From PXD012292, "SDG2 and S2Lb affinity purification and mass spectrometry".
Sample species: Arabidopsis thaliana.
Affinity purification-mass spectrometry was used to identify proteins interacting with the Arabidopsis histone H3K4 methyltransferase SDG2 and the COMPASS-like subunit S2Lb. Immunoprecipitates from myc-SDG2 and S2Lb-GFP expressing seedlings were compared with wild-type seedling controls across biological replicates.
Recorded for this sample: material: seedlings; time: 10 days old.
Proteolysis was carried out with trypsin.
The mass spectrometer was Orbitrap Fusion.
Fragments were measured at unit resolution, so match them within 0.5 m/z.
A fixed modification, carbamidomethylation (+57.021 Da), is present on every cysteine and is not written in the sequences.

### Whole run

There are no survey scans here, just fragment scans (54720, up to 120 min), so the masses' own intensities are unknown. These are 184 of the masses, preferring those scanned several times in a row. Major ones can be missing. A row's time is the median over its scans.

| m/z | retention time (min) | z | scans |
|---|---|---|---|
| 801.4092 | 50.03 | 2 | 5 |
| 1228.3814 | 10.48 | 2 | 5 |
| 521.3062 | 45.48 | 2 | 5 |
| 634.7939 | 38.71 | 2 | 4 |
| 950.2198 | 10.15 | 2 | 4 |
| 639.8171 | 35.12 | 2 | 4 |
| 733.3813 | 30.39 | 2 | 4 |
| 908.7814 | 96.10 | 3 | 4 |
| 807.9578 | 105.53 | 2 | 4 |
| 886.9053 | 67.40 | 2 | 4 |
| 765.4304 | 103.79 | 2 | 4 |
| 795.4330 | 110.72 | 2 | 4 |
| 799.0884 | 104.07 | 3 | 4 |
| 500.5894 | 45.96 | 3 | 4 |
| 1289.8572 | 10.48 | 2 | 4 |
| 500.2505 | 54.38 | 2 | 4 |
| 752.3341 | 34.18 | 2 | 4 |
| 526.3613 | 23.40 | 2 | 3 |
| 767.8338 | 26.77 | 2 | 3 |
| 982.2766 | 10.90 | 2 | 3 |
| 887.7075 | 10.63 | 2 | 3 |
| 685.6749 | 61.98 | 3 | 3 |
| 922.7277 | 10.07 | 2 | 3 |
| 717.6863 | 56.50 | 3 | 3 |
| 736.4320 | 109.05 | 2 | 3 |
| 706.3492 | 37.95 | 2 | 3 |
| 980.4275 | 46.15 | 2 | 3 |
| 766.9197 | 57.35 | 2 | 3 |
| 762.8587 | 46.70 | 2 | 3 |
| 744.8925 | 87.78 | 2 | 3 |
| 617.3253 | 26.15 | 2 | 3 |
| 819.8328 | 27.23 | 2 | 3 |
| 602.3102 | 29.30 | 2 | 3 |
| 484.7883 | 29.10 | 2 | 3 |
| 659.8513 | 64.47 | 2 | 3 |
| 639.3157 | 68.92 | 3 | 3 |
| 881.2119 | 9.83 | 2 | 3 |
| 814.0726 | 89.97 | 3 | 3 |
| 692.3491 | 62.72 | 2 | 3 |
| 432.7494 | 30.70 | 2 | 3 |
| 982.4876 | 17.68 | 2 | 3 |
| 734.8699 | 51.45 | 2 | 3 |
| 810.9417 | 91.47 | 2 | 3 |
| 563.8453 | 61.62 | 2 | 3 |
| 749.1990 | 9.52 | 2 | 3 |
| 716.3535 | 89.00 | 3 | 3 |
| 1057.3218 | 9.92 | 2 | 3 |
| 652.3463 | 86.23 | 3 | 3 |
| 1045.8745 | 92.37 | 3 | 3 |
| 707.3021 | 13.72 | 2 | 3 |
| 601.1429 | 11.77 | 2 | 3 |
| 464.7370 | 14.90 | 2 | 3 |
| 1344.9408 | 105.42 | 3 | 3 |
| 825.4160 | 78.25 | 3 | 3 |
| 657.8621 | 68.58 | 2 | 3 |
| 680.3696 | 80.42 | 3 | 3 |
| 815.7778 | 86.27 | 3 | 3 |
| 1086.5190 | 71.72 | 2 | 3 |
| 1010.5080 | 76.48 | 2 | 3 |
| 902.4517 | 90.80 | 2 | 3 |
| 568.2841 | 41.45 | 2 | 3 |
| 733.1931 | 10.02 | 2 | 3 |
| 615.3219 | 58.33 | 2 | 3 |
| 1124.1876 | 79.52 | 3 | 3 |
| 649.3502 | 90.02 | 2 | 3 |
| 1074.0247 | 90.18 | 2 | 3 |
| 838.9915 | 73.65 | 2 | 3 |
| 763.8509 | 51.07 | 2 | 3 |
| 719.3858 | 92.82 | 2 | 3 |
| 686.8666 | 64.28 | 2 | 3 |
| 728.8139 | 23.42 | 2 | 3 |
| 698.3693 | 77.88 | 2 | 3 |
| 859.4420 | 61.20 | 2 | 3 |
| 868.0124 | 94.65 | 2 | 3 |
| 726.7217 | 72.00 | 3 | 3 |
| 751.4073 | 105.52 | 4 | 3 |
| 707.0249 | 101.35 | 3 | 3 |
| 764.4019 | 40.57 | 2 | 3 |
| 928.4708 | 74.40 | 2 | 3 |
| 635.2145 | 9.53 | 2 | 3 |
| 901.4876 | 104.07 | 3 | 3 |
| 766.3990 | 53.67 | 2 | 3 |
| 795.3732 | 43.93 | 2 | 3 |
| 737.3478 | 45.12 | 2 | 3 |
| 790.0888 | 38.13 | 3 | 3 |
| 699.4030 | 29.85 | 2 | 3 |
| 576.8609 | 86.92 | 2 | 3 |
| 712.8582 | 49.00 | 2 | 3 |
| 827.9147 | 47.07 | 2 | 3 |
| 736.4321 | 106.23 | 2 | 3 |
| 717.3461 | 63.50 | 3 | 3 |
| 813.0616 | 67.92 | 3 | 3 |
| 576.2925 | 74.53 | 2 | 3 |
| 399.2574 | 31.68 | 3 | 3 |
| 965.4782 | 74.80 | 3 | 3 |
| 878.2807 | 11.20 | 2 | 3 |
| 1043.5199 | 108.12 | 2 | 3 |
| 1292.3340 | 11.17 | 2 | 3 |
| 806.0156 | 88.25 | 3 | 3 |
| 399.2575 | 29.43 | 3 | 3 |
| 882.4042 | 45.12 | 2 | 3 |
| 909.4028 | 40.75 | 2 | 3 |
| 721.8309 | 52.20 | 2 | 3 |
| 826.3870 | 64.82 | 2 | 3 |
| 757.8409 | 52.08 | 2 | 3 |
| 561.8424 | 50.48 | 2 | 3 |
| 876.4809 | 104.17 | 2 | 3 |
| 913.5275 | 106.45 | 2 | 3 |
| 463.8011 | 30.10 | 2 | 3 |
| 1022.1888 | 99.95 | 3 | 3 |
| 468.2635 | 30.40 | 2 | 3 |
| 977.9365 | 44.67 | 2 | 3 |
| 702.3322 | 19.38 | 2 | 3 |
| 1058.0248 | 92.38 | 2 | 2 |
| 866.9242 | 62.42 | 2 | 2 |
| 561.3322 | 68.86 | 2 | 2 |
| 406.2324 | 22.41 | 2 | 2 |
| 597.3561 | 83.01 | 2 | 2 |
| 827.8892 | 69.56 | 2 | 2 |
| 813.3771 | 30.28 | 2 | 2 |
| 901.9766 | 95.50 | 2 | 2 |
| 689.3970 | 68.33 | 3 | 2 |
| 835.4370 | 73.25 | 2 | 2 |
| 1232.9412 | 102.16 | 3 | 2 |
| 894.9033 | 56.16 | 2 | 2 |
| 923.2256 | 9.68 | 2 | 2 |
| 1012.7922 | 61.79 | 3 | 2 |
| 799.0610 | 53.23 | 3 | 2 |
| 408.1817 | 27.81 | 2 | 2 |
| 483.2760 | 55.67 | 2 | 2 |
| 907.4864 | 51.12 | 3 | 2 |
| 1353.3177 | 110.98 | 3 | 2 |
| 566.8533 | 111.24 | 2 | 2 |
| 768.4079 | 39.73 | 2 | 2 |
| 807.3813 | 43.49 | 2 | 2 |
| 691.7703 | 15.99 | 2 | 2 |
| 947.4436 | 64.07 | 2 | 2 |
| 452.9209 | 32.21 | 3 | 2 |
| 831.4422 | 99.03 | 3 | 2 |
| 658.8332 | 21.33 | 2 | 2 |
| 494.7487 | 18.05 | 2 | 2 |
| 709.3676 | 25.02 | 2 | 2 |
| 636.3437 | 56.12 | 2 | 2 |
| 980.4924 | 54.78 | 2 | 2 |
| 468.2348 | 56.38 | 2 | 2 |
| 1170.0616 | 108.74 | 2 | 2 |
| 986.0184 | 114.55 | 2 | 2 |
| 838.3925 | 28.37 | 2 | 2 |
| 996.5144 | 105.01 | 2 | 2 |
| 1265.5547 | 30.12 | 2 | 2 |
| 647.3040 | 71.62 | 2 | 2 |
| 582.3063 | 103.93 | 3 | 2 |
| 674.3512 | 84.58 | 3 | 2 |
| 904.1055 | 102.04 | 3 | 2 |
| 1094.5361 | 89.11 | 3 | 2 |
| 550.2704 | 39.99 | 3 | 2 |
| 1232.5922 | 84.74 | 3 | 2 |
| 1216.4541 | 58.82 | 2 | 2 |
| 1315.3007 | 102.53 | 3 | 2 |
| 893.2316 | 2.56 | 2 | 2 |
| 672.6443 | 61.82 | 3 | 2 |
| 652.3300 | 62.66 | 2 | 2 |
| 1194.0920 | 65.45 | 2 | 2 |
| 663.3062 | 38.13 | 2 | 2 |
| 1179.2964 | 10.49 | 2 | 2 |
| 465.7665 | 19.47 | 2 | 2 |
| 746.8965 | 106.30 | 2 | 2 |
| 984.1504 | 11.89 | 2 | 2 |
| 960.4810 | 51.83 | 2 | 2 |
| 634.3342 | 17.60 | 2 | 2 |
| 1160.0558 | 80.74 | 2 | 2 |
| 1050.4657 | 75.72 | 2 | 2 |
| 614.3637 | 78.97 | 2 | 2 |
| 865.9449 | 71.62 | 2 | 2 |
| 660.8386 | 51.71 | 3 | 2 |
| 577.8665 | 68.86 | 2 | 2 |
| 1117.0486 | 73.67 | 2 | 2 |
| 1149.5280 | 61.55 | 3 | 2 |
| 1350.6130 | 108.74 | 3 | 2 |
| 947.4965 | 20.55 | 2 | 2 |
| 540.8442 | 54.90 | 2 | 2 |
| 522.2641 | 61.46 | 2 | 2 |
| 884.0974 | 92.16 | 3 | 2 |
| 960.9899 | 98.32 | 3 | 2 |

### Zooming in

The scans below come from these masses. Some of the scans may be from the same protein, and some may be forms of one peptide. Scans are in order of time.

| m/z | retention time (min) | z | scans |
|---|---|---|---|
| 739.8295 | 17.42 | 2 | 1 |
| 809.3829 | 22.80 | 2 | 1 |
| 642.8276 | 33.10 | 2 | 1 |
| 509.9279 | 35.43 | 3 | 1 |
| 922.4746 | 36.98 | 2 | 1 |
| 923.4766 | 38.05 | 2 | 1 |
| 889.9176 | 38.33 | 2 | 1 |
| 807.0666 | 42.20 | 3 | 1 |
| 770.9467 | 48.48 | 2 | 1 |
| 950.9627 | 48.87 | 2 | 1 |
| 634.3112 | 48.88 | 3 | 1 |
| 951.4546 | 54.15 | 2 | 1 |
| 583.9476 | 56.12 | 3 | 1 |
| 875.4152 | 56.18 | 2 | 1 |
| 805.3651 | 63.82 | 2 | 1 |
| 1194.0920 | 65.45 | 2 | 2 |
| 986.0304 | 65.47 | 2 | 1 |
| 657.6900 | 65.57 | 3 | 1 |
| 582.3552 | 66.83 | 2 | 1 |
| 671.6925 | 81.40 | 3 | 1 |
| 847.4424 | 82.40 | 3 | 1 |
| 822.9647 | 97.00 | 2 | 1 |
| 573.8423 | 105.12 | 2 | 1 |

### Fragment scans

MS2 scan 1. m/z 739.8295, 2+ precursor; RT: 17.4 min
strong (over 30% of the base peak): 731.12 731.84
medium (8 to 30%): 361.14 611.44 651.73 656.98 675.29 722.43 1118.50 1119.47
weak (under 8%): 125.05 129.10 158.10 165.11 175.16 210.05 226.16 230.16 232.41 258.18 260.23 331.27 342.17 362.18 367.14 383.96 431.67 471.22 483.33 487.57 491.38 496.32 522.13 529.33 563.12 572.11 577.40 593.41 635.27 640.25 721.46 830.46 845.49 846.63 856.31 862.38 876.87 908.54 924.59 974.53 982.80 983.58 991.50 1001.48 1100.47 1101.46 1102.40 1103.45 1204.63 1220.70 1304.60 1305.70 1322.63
Call: QETEEERSEWR
Match probability: 0.99
From: Tripeptidyl-peptidase 2 (TPP2, F4JVN6)
Identified fragments: {"175.16": "y1", "361.14": "y2", "362.18": "y2 isotope", "431.67": "y6++", "471.22": "b4-NH3", "496.32": "y7++", "577.40": "y4", "611.44": "y9++", "731.12": "p-H2O++", "845.49": "y6-NH3", "1101.46": "b9-NH3", "1102.40": "b9-NH3 isotope", "1118.50": "b9", "1119.47": "b9 isotope", "1304.60": "b10", "1305.70": "b10 isotope"}

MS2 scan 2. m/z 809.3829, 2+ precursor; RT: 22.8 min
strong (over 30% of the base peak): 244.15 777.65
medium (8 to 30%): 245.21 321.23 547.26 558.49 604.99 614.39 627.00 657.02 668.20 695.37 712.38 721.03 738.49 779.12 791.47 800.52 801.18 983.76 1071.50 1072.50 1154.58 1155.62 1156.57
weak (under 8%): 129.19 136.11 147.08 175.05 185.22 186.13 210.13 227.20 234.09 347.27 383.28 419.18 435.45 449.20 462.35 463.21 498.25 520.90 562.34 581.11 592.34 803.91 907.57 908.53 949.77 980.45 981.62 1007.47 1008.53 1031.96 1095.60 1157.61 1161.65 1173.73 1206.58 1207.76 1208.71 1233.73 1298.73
Call: RVYAM[+15.9949]GDVYPESSK
Match probability: 0.99
From: Tripeptidyl-peptidase 2 (TPP2, F4JVN6)
Identified fragments: {"136.11": "imm Y", "147.08": "y1", "234.09": "y2", "321.23": "y3", "419.18": "b3", "462.35": "a4", "547.26": "y5", "791.47": "b7-H2O or y7-H2O", "800.52": "p-H2O++", "981.62": "y9", "1071.50": "b9", "1072.50": "b9 isotope"}

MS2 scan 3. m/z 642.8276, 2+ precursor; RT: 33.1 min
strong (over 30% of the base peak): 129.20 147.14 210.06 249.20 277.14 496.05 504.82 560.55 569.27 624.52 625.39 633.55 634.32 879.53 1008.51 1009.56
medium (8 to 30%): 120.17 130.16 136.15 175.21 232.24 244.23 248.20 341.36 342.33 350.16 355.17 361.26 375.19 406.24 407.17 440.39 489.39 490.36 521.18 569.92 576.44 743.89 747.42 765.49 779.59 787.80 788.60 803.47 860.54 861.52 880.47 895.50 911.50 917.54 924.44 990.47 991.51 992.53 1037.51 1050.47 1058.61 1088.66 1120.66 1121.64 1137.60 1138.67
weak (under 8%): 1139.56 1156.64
Call: FEENFKELTK
Match probability: 0.99
From: Tripeptidyl-peptidase 2 (TPP2, F4JVN6)
Identified fragments: {"129.20": "y1-H2O", "147.14": "y1", "248.20": "y2", "249.20": "a2", "277.14": "b2", "361.26": "y3", "406.24": "b3", "440.39": "y7++", "504.82": "y8++", "569.27": "y9++", "633.55": "p-H2O++", "747.42": "y6-H2O", "765.49": "y6", "879.53": "y7", "880.47": "y7 isotope", "924.44": "b7", "991.51": "y8-NH3", "992.53": "y8-NH3 isotope", "1008.51": "y8", "1009.56": "y8 isotope", "1037.51": "b8", "1137.60": "y9", "1138.67": "b9", "1139.56": "b9 isotope"}

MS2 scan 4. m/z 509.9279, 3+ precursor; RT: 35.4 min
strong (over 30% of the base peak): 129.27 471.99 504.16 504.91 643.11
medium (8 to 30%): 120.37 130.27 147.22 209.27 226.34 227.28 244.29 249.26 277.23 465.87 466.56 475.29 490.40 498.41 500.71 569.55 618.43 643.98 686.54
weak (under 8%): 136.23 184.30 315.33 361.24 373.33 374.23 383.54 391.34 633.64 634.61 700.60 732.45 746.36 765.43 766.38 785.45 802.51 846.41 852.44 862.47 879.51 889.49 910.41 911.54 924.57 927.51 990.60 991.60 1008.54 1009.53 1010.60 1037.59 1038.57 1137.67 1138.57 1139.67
Against scan 3, the neutral mass is about 243.12 Da heavier. Shared peaks include scan 3's y1, y3, y6, y7, y8, y8++, y9 and y9++.
Call: DKFEENFKELTK
Match probability: 0.99
From: Tripeptidyl-peptidase 2 (TPP2, F4JVN6)
Identified fragments: {"129.27": "y1-H2O", "147.22": "y1", "244.29": "b2", "361.24": "y3", "383.54": "y6++", "391.34": "b3", "471.99": "y11+++", "490.40": "y4", "504.16": "p-H2O+++", "504.91": "y8++", "569.55": "y9++", "618.43": "y5", "643.11": "y10++", "746.36": "b6-NH3", "765.43": "y6", "766.38": "y6 isotope", "879.51": "y7", "910.41": "b7", "911.54": "b7 isotope", "991.60": "y8-NH3", "1008.54": "y8", "1009.53": "y8 isotope", "1038.57": "b8", "1137.67": "y9"}

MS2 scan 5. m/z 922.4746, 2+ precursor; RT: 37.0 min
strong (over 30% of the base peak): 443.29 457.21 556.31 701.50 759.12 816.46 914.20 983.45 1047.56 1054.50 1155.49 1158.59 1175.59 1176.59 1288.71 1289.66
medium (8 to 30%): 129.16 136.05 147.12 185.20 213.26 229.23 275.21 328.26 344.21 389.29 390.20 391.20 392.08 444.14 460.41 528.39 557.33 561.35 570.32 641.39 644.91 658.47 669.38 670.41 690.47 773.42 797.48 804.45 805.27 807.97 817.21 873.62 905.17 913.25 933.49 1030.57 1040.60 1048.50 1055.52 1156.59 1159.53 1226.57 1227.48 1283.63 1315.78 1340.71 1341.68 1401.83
Call: VLDDLIQNENETANKK
Match probability: 0.99
From: Tripeptidyl-peptidase 2 (TPP2, F4JVN6)
Identified fragments: {"129.16": "y1-H2O", "147.12": "y1", "185.20": "a2", "213.26": "b2", "275.21": "y2", "328.26": "b3", "389.29": "y3", "443.29": "b4", "444.14": "b4 isotope", "460.41": "y4", "528.39": "a5", "556.31": "b5", "557.33": "b5 isotope", "561.35": "y5", "641.39": "a6", "644.91": "y11++", "669.38": "b6", "670.41": "b6 isotope", "690.47": "y6", "701.50": "y12++", "759.12": "y13++", "797.48": "b7", "804.45": "y7", "816.46": "y14++", "933.49": "y8", "1030.57": "y9-NH3", "1040.60": "b9", "1047.56": "y9", "1048.50": "y9 isotope", "1158.59": "y10-NH3", "1159.53": "y10-NH3 isotope", "1175.59": "y10", "1176.59": "y10 isotope", "1283.63": "b11", "1288.71": "y11", "1289.66": "y11 isotope", "1401.83": "y12"}

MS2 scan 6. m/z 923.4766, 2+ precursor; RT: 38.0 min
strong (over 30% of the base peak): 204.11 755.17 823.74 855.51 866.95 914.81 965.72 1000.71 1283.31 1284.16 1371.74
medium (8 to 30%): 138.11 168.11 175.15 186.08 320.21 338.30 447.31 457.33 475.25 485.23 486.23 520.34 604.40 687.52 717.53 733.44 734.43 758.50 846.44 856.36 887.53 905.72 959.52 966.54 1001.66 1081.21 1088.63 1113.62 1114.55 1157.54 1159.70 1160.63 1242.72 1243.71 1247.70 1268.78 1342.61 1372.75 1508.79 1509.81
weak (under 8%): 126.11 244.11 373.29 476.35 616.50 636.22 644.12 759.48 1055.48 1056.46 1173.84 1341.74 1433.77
Call: ISHHEEIIEAANEVVR
Match probability: 0.99
From: Tripeptidyl-peptidase 2 (TPP2, F4JVN6)
Identified fragments: {"175.15": "y1", "320.21": "b3-H2O", "338.30": "b3", "373.29": "y3", "447.31": "a4", "457.33": "b4-H2O", "475.25": "b4", "476.35": "b4 isotope", "485.23": "y4-NH3", "604.40": "b5", "616.50": "y5", "687.52": "y6", "733.44": "b6", "734.43": "b6 isotope", "755.17": "y13++", "758.50": "y7", "759.48": "y7 isotope", "823.74": "y14++", "846.44": "b7", "866.95": "y15++", "887.53": "y8", "914.81": "p-H2O++", "959.52": "b8", "1000.71": "y9", "1001.66": "y9 isotope", "1088.63": "b9", "1113.62": "y10", "1114.55": "y10 isotope", "1159.70": "b10", "1242.72": "y11", "1243.71": "y11 isotope", "1371.74": "y12", "1372.75": "y12 isotope", "1508.79": "y13", "1509.81": "y13 isotope"}

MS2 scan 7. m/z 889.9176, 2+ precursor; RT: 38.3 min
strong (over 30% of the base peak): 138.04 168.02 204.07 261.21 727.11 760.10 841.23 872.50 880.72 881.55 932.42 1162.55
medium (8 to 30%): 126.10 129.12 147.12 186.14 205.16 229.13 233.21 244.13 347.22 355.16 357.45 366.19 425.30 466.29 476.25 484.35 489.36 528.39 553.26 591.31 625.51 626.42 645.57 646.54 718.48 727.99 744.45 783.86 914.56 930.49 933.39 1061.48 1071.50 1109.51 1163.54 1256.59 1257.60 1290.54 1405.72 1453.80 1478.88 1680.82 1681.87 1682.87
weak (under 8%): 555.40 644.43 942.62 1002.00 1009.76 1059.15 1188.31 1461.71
Call: FLLDKTEPEDDEAEK
Match probability: 0.99
From: Tripeptidyl-peptidase 2 (TPP2, F4JVN6)
Identified fragments: {"129.12": "y1-H2O", "147.12": "y1", "233.21": "a2", "244.13": "b2-NH3", "261.21": "b2", "347.22": "y3", "476.25": "y4", "489.36": "b4", "591.31": "y5", "718.48": "b6", "760.10": "y13++", "880.72": "p-H2O++", "932.42": "y8", "933.39": "y8 isotope", "1061.48": "y9", "1162.55": "y10", "1163.54": "y10 isotope", "1290.54": "y11", "1405.72": "y12"}

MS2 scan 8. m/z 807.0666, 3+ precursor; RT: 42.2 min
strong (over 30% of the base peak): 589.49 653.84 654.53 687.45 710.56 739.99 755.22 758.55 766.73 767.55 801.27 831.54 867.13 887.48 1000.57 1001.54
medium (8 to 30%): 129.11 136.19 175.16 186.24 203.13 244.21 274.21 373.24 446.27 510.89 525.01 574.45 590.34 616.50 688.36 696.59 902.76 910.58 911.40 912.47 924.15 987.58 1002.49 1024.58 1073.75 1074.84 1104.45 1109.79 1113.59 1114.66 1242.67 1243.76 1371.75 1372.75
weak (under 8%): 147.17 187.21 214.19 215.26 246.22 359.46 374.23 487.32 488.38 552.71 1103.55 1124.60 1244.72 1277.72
Against scan 6, this peptide measures about 573.24 Da heavier. Shared peaks include scan 6's y6, y7, y8, y9, y10, y11, y12 and y13++. Shifted by that mass: that scan's b3 to 911.40 (b9 here).
Call: SDAGDKISHHEEIIEAANEVVR
Match probability: 0.99
From: Tripeptidyl-peptidase 2 (TPP2, F4JVN6)
Identified fragments: {"175.16": "y1", "203.13": "b2", "246.22": "a3", "274.21": "y2 or b3", "373.24": "y3", "446.27": "b5", "525.01": "b10++", "574.45": "b6", "589.49": "b11++", "616.50": "y5", "653.84": "b12++", "687.45": "y6", "710.56": "b13++", "739.99": "y20+++", "755.22": "y13++", "758.55": "y7", "766.73": "b14++", "801.27": "p-H2O+++", "831.54": "b15++", "867.13": "y15++ or b16++", "887.48": "y8", "902.76": "b17++", "911.40": "b9", "912.47": "b9 isotope", "987.58": "y17++", "1000.57": "y9", "1001.54": "y9 isotope", "1073.75": "y19++ or b20++", "1113.59": "y10", "1114.66": "y10 isotope", "1242.67": "y11", "1243.76": "y11 isotope", "1371.75": "y12", "1372.75": "y12 isotope"}

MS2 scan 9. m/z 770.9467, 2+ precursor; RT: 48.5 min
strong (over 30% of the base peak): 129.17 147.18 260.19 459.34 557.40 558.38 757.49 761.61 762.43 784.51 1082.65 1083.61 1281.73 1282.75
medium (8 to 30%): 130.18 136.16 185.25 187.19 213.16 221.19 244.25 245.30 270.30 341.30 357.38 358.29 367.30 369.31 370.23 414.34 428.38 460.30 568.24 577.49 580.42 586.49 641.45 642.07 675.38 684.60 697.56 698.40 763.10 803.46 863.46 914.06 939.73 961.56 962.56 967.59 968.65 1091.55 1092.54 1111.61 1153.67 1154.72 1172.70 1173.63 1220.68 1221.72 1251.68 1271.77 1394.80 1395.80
Call: IRVPYQPIDAQLK
Match probability: 0.99
From: Tripeptidyl-peptidase 2 (TPP2, F4JVN6)
Identified fragments: {"129.17": "y1-H2O", "136.16": "imm Y", "147.18": "y1", "260.19": "y2", "270.30": "b2", "341.30": "a3", "369.31": "b3", "459.34": "y4", "460.30": "y4 isotope", "577.49": "b10++", "641.45": "b11++", "757.49": "b6", "761.61": "p-H2O++", "784.51": "y7", "967.59": "b8", "968.65": "b8 isotope", "1082.65": "b9", "1083.61": "b9 isotope", "1153.67": "b10", "1154.72": "b10 isotope", "1172.70": "y10", "1173.63": "y10 isotope", "1271.77": "y11", "1281.73": "b11", "1282.75": "b11 isotope", "1394.80": "b12", "1395.80": "b12 isotope"}

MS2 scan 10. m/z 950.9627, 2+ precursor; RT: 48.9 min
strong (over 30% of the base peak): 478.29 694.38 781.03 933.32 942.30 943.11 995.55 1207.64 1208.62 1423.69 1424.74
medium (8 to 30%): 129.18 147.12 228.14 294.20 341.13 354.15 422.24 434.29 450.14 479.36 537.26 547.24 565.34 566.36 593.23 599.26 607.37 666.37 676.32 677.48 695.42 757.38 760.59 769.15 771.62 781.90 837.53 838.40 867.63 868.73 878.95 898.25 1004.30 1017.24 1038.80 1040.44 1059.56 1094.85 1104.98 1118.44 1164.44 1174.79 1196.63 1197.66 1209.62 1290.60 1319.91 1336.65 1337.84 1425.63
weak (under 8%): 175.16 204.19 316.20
Call: LNLHSEPDGPFTGNGAFK
Match probability: 0.99
From: Tripeptidyl-peptidase 2 (TPP2, F4JVN6)
Identified fragments: {"129.18": "y1-H2O", "147.12": "y1", "228.14": "b2", "294.20": "y2", "341.13": "b3", "422.24": "y4", "478.29": "b4", "479.36": "b4 isotope", "537.26": "a5", "565.34": "b5", "593.23": "y6", "666.37": "a6", "676.32": "b6-H2O or y7-H2O", "694.38": "y7 or b6", "781.03": "y15++", "837.53": "y16++", "942.30": "p-H2O++", "995.55": "y10", "1207.64": "y12", "1208.62": "y12 isotope", "1290.60": "b12-H2O", "1336.65": "y13", "1423.69": "y14", "1424.74": "y14 isotope"}

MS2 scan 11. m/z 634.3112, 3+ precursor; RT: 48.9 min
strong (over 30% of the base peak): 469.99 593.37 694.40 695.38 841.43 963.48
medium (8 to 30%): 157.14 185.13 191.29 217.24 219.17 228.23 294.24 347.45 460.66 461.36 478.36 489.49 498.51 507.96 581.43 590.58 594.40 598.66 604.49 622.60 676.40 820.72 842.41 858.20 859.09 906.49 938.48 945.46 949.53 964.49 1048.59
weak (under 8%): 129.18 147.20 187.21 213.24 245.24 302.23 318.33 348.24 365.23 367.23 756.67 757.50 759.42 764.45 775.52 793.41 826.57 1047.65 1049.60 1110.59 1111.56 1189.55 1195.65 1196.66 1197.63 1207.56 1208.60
Same neutral mass as scan 10, at another charge and at about the same time. Recurring here: scan 10's b2, b4, y1, y2 and y6.
Call: LNLHSEPDGPFTGNGAFK
Match probability: 0.99
From: Tripeptidyl-peptidase 2 (TPP2, F4JVN6)
Identified fragments: {"129.18": "y1-H2O", "147.20": "y1", "228.23": "b2", "294.24": "y2", "365.23": "y3", "469.99": "y9++", "478.36": "b4", "489.49": "y10-H2O++", "498.51": "y10++", "593.37": "y6", "594.40": "y6 isotope", "604.49": "y12++ or b11++", "676.40": "b6-H2O or y7-H2O", "694.40": "y7 or b6", "841.43": "y8", "842.41": "y8 isotope", "906.49": "b8", "938.48": "y9", "945.46": "b9-H2O", "963.48": "b9", "964.49": "b9 isotope", "1110.59": "y11", "1111.56": "y11 isotope"}

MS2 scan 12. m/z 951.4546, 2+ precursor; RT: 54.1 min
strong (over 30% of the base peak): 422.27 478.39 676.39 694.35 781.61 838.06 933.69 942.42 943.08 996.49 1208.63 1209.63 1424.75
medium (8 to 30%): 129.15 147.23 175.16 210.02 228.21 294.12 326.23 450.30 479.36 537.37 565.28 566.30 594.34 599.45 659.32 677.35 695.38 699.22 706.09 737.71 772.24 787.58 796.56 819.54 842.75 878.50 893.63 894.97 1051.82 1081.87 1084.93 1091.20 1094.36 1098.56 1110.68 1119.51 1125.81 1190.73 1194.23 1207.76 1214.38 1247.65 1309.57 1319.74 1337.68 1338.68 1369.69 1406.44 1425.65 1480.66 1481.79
Relative to scan 11, this peptide measures about 0.98 Da heavier. The peaks in common include that scan's b2, b4, y1 and y2.
Call: LNLHSEPDGPFTGN[+0.9840]GAFK
Match probability: 0.99
From: Tripeptidyl-peptidase 2 (TPP2, F4JVN6)
Identified fragments: {"129.15": "y1-H2O", "147.23": "y1", "228.21": "b2", "294.12": "y2", "422.27": "y4", "450.30": "a4", "478.39": "b4", "479.36": "b4 isotope", "537.37": "y5", "565.28": "b5", "594.34": "y6", "676.39": "b6-H2O", "694.35": "b6", "695.38": "y7", "781.61": "y15++", "838.06": "y16++", "878.50": "a8", "894.97": "y17++", "942.42": "p-H2O++", "996.49": "y10", "1207.76": "b11", "1208.63": "y12", "1209.63": "y12 isotope", "1337.68": "y13", "1338.68": "y13 isotope", "1424.75": "y14", "1425.65": "y14 isotope", "1480.66": "b14", "1481.79": "b14 isotope"}

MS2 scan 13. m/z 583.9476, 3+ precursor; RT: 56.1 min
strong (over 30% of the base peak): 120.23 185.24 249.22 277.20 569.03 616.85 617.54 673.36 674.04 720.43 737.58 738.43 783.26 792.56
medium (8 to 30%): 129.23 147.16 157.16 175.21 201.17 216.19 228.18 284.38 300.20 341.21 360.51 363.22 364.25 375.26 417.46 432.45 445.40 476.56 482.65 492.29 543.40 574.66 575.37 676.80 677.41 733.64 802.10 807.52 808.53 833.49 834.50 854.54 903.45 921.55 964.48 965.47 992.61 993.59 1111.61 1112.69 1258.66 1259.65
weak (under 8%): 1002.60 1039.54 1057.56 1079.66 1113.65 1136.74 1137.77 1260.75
Call: FESQFFMISDTNKR
Match probability: 0.99
From: Tripeptidyl-peptidase 2 (TPP2, F4JVN6)
Identified fragments: {"120.23": "imm F", "157.16": "y1-H2O", "175.21": "y1", "249.22": "a2", "277.20": "b2", "417.46": "y7++ or y3", "492.29": "b4", "616.85": "b10++", "720.43": "y6", "737.58": "y12++", "802.10": "y13++", "833.49": "y7", "834.50": "y7 isotope", "964.48": "y8", "965.47": "y8 isotope", "1002.60": "a8", "1111.61": "y9", "1112.69": "y9 isotope", "1258.66": "y10", "1259.65": "y10 isotope"}

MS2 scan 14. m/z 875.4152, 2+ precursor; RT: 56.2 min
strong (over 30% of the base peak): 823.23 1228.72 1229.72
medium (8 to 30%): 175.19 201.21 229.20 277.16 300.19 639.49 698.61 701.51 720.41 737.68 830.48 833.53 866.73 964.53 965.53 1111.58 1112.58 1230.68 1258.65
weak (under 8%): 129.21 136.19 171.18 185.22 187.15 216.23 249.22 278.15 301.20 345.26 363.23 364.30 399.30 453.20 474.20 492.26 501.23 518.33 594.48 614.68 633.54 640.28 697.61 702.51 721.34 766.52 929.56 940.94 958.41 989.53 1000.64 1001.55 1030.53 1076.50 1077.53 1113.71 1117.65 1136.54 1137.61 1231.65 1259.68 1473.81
Same neutral mass as scan 13, in a different charge state and at about the same time. Recurring here: scan 13's b4, y1, y6, y7, y8, y9, y10 and y12++.
Call: FESQFFMISDTNKR
Match probability: 0.99
From: Tripeptidyl-peptidase 2 (TPP2, F4JVN6)
Identified fragments: {"175.19": "y1", "249.22": "a2", "277.16": "b2", "364.30": "b3", "399.30": "y3-H2O", "474.20": "b4-H2O", "492.26": "b4", "501.23": "y4-NH3", "518.33": "y4", "639.49": "b5", "720.41": "y6", "721.34": "y6 isotope", "737.68": "y12++", "833.53": "y7", "866.73": "p-H2O++", "964.53": "y8", "965.53": "y8 isotope", "1030.53": "b8", "1111.58": "y9", "1112.58": "y9 isotope", "1117.65": "b9", "1258.65": "y10", "1259.68": "y10 isotope", "1473.81": "y12"}

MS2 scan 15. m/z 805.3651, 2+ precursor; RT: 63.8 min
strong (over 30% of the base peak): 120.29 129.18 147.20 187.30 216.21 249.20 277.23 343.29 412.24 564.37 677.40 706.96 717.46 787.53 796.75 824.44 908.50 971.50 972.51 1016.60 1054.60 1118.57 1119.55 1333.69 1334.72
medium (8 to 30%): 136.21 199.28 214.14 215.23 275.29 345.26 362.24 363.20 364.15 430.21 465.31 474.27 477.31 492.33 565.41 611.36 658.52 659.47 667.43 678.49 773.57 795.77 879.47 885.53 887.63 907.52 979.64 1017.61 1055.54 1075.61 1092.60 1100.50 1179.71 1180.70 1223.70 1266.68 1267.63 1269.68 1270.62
Against scan 14, the neutral mass is about 140.10 Da lighter. Shared peaks include scan 14's b2 and b4. Shifted by that mass, divided by the ion's charge: that scan's y8 to 824.44 (y7 here), y9 to 971.50 (y8 here), y10 to 1118.57 (y9 here), y12 to 1333.69 (y11 here), y12++ to 667.43 (y11++ here).
Call: FESQFFM[+15.9949]ISDTNK
Match probability: 0.99
From: Tripeptidyl-peptidase 2 (TPP2, F4JVN6)
Identified fragments: {"129.18": "y1-H2O", "147.20": "y1", "249.20": "a2", "277.23": "b2", "345.26": "y3-NH3", "362.24": "y3", "474.27": "b4-H2O", "477.31": "y4", "492.33": "b4", "564.37": "y5", "565.41": "y5 isotope", "611.36": "a5", "658.52": "y11-H2O++", "667.43": "y11++", "677.40": "y6", "678.49": "y6 isotope", "796.75": "p-H2O++", "824.44": "y7", "971.50": "y8", "972.51": "y8 isotope", "1100.50": "y9-H2O", "1118.57": "y9", "1119.55": "y9 isotope", "1333.69": "y11", "1334.72": "y11 isotope"}

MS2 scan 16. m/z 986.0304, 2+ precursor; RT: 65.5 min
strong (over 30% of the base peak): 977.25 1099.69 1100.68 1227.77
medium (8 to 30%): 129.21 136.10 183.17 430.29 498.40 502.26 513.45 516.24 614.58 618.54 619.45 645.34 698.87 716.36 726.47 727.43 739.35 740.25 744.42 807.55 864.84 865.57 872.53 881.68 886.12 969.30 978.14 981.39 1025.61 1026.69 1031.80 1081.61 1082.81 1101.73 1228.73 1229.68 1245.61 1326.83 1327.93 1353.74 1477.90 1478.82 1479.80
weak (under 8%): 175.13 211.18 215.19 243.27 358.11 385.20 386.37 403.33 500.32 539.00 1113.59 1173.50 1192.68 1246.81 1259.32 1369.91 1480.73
Call: LEDSAEVKPYIPLLNNR
Match probability: 0.99
From: Tripeptidyl-peptidase 2 (TPP2, F4JVN6)
Identified fragments: {"136.10": "imm Y", "175.13": "y1", "215.19": "a2", "243.27": "b2", "358.11": "b3", "385.20": "y3-H2O", "403.33": "y3", "498.40": "y4-H2O or b5-H2O", "516.24": "b5 or y4", "614.58": "y10++", "645.34": "b6", "716.36": "a7", "726.47": "y6", "727.43": "y6 isotope", "744.42": "b7", "807.55": "y14++", "872.53": "b8", "977.25": "p-H2O++", "1099.69": "y9", "1100.68": "y9 isotope", "1227.77": "y10", "1228.73": "y10 isotope", "1245.61": "b11", "1326.83": "y11", "1327.93": "y11 isotope"}

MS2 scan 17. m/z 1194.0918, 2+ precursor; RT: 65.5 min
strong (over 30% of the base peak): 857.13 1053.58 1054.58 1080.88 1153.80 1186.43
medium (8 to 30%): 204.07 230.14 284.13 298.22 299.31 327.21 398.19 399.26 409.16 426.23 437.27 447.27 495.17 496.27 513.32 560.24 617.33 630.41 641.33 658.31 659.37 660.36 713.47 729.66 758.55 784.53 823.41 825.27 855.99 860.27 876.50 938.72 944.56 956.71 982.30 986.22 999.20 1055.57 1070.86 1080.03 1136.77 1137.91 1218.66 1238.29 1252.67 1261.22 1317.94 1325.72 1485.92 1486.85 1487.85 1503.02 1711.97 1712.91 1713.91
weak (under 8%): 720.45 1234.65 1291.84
Call: DNPVSYPISYVVPPNKPEEDK
Match probability: 0.99
From: Tripeptidyl-peptidase 2 (TPP2, F4JVN6)
Identified fragments: {"230.14": "b2", "327.21": "b3", "398.19": "a4", "409.16": "b4-NH3", "426.23": "b4", "513.32": "b5", "617.33": "y5", "658.31": "b6-H2O", "659.37": "b6-NH3", "999.20": "b18++", "1053.58": "y9", "1054.58": "y9 isotope", "1136.77": "y20++ or b10", "1218.66": "b11-NH3", "1234.65": "y11-NH3", "1711.97": "y15", "1712.91": "y15 isotope"}

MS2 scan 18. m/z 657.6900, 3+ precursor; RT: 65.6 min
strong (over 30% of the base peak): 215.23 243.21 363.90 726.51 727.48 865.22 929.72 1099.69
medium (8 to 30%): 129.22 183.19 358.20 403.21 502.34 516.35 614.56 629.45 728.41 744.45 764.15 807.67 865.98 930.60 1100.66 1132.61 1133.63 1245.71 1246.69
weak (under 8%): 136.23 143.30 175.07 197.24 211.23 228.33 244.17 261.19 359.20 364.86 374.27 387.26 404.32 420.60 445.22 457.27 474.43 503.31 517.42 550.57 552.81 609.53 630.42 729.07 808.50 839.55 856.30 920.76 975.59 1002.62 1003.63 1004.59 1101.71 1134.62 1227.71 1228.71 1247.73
The same neutral mass as scan 16, in a different charge state and at about the same time. The peaks in common include scan 16's b3, b7, b11, y1, y3, y6, y9 and y14++.
Call: LEDSAEVKPYIPLLNNR
Match probability: 0.99
From: Tripeptidyl-peptidase 2 (TPP2, F4JVN6)
Identified fragments: {"136.23": "imm Y", "175.07": "y1", "215.23": "a2", "243.21": "b2", "358.20": "b3", "363.90": "y6++", "403.21": "y3", "404.32": "y3 isotope", "445.22": "b4", "516.35": "y4", "517.42": "y4 isotope", "550.57": "y9++", "614.56": "y10++ or b11-H2O++", "629.45": "y5", "630.42": "y5 isotope", "726.51": "y6", "727.48": "y6 isotope", "744.45": "b7", "764.15": "y13++", "807.67": "y14++", "839.55": "y7", "865.22": "y15++", "929.72": "y16++", "1002.62": "y8", "1099.69": "y9", "1100.66": "y9 isotope", "1132.61": "b10", "1133.63": "b10 isotope", "1245.71": "b11", "1246.69": "b11 isotope"}

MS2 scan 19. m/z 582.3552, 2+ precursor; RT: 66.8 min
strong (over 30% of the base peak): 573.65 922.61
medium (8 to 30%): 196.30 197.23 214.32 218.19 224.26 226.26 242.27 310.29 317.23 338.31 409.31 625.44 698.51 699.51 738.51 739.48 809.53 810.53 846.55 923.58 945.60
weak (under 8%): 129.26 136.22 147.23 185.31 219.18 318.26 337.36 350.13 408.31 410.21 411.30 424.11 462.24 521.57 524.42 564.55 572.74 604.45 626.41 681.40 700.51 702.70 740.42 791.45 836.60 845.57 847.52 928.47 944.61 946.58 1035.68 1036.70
Call: QILALTLTYK
Match probability: 0.99
From: Tripeptidyl-peptidase 2 (TPP2, F4JVN6)
Identified fragments: {"129.26": "y1-H2O", "136.22": "imm Y", "147.23": "y1", "214.32": "a2", "224.26": "b2-H2O", "242.27": "b2", "310.29": "y2", "337.36": "b3-H2O", "338.31": "b3-NH3", "408.31": "b4-H2O", "409.31": "b4-NH3", "410.21": "b4-NH3 isotope", "411.30": "y3", "524.42": "y4", "573.65": "p-H2O++", "625.44": "y5", "626.41": "y5 isotope", "738.51": "y6", "739.48": "y6 isotope", "791.45": "y7-H2O", "809.53": "y7", "810.53": "y7 isotope", "836.60": "b8-H2O", "922.61": "y8", "923.58": "y8 isotope", "1035.68": "y9", "1036.70": "y9 isotope"}

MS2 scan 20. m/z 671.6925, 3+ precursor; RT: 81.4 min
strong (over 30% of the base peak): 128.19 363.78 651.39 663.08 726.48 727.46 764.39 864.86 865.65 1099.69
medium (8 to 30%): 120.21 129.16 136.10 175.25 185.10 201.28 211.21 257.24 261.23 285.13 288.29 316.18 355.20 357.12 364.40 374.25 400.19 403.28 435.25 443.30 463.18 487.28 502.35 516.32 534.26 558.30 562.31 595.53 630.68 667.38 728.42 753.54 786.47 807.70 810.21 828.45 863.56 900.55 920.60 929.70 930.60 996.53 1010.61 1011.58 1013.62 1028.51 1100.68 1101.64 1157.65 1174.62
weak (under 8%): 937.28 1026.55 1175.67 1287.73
Compared with scan 18, the neutral mass is about 42.01 Da heavier. The peaks in common include scan 18's y4, y6, y6++, y9, y13++, y14++, y15++ and y16++. Moved by the same mass: that scan's b2 to 285.13, b3 to 400.19, b4 to 487.28, b7 to 786.47, b10 to 1174.62.
Call: [+42.0106]-LEDSAEVKPYIPLLNNR
Match probability: 0.85
Next best: other, probability 0.15
From: Tripeptidyl-peptidase 2 (TPP2, F4JVN6)
Identified fragments: {"128.19": "a1", "136.10": "imm Y", "175.25": "y1", "257.24": "a2", "285.13": "b2", "363.78": "y6++", "400.19": "b3", "403.28": "y3", "443.30": "y11+++", "487.28": "b4", "516.32": "y4", "558.30": "b5", "726.48": "y6", "727.46": "y6 isotope", "764.39": "y13++", "786.47": "b7", "807.70": "y14++", "864.86": "y15++", "929.70": "y16++", "1099.69": "y9", "1100.68": "y9 isotope", "1174.62": "b10", "1175.67": "b10 isotope", "1287.73": "b11"}

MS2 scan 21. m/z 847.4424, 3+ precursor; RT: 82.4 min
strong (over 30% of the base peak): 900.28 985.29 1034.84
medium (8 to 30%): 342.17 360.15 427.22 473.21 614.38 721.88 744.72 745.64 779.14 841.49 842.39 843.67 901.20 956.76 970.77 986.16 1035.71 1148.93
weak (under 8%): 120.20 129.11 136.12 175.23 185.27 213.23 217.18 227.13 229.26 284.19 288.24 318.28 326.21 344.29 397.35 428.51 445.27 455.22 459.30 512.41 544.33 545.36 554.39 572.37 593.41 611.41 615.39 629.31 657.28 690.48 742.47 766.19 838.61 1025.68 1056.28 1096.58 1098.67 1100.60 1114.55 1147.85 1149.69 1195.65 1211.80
Call: EDDIVGILETEDIKDLKPLNDR
Match probability: 0.99
From: 20 kDa chaperonin, chloroplastic (CPN20, O65282)
Identified fragments: {"175.23": "y1", "217.18": "a2", "227.13": "b2-H2O", "342.17": "b3-H2O", "360.15": "b3", "455.22": "b4-H2O", "473.21": "b4", "572.37": "b5", "614.38": "y5", "615.39": "y5 isotope", "629.31": "b6", "721.88": "b13++", "779.14": "y13++", "841.49": "p-H2O+++", "843.67": "y14++ or b15++", "900.28": "y15++ or b16++", "956.76": "y16++", "970.77": "y8", "985.29": "y17++", "1034.84": "y18++", "1098.67": "y9", "1148.93": "y20++", "1211.80": "y10"}

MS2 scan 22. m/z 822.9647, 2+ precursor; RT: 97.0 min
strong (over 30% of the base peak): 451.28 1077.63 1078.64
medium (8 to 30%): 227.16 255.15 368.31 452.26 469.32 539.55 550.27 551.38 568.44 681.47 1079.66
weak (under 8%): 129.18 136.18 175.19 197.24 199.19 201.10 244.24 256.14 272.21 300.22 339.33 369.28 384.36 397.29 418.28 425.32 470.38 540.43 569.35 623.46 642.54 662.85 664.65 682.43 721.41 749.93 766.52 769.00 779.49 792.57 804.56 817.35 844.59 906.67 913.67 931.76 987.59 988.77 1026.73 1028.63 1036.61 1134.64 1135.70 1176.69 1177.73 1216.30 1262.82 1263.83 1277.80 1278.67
Call: [+26.0157]-IDITVPTGAQIIYSK
Match probability: 0.85
Next best: other, probability 0.15
From: 20 kDa chaperonin, chloroplastic (CPN20, O65282)
Identified fragments: {"129.18": "y1-H2O", "136.18": "imm Y", "227.16": "a2", "255.15": "b2", "368.31": "b3", "369.28": "b3 isotope", "397.29": "y3", "451.28": "b4-H2O", "452.26": "b4-H2O isotope", "469.32": "b4", "470.38": "b4 isotope", "539.55": "y10++", "550.27": "b5-H2O", "551.38": "b5-H2O isotope", "568.44": "b5", "569.35": "b5 isotope", "623.46": "y5", "766.52": "b7", "804.56": "y7-H2O", "1077.63": "y10", "1078.64": "y10 isotope", "1135.70": "b11", "1176.69": "y11", "1177.73": "y11 isotope", "1277.80": "y12", "1278.67": "y12 isotope"}

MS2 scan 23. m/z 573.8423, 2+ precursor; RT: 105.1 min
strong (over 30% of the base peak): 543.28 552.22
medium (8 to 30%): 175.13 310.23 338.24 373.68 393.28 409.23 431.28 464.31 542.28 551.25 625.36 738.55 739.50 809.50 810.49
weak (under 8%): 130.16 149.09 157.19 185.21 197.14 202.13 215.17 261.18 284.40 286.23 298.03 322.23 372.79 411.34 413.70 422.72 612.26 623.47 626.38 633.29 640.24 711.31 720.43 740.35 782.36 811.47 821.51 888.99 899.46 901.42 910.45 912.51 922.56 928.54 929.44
Relative to scan 19, the neutral mass is about 17.03 Da lighter. The peaks in common include scan 19's y3, y5, y6, y7 and y8.
Call: [-17.0265]-QILALTLTYK
Match probability: 0.99
From: Tripeptidyl-peptidase 2 (TPP2, F4JVN6)
Identified fragments: {"130.16": "y1-NH3", "197.14": "a2", "310.23": "y2 or a3", "338.24": "b3", "393.28": "y3-H2O", "409.23": "b4", "411.34": "y3", "623.47": "b6", "625.36": "y5", "626.38": "y5 isotope", "720.43": "y6-H2O", "738.55": "y6", "739.50": "y6 isotope", "809.50": "y7", "810.49": "y7 isotope", "922.56": "y8"}

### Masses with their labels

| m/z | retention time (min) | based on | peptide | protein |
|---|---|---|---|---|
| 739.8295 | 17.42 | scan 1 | QETEEERSEWR | TPP2 |
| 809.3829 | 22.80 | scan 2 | RVYAM[+15.9949]GDVYPESSK | TPP2 |
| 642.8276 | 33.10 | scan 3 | FEENFKELTK | TPP2 |
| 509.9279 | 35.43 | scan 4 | DKFEENFKELTK | TPP2 |
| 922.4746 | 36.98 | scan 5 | VLDDLIQNENETANKK | TPP2 |
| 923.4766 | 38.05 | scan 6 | ISHHEEIIEAANEVVR | TPP2 |
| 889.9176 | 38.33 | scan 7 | FLLDKTEPEDDEAEK | TPP2 |
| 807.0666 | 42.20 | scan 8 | SDAGDKISHHEEIIEAANEVVR | TPP2 |
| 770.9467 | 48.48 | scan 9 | IRVPYQPIDAQLK | TPP2 |
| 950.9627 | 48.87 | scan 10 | LNLHSEPDGPFTGNGAFK | TPP2 |
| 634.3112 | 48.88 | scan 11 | LNLHSEPDGPFTGNGAFK | TPP2 |
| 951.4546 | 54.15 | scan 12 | LNLHSEPDGPFTGN[+0.9840]GAFK | TPP2 |
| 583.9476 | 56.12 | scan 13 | FESQFFMISDTNKR | TPP2 |
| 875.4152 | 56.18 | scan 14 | FESQFFMISDTNKR | TPP2 |
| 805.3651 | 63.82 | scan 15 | FESQFFM[+15.9949]ISDTNK | TPP2 |
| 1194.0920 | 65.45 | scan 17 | DNPVSYPISYVVPPNKPEEDK | TPP2 |
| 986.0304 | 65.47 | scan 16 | LEDSAEVKPYIPLLNNR | TPP2 |
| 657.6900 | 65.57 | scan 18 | LEDSAEVKPYIPLLNNR | TPP2 |
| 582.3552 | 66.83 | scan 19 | QILALTLTYK | TPP2 |
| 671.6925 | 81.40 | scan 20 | [+42.0106]-LEDSAEVKPYIPLLNNR | TPP2 |
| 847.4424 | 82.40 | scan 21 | EDDIVGILETEDIKDLKPLNDR | CPN20 |
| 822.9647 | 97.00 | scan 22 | [+26.0157]-IDITVPTGAQIIYSK | CPN20 |
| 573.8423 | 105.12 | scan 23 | [-17.0265]-QILALTLTYK | TPP2 |

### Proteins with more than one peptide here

- Scans 1, 2, 3, 4, 5, 6, 7, 8, 9, 10, 11, 12, 13, 14, 15, 16, 17, 18, 19, 20 and 23: 15 peptides of Tripeptidyl-peptidase 2 (TPP2, F4JVN6). These scans cover residues 913-925, 939-948, 951-967, 973-999, 1038-1055, 1108-1128, 1161-1171, 1199-1220, 1230-1244, 1289-1300 and 1329-1344 of its 1380 residues.
- Scans 21 and 22: 2 peptides of 20 kDa chaperonin, chloroplastic (CPN20, O65282). These scans cover residues 113-127 and 145-166 of its 253 residues.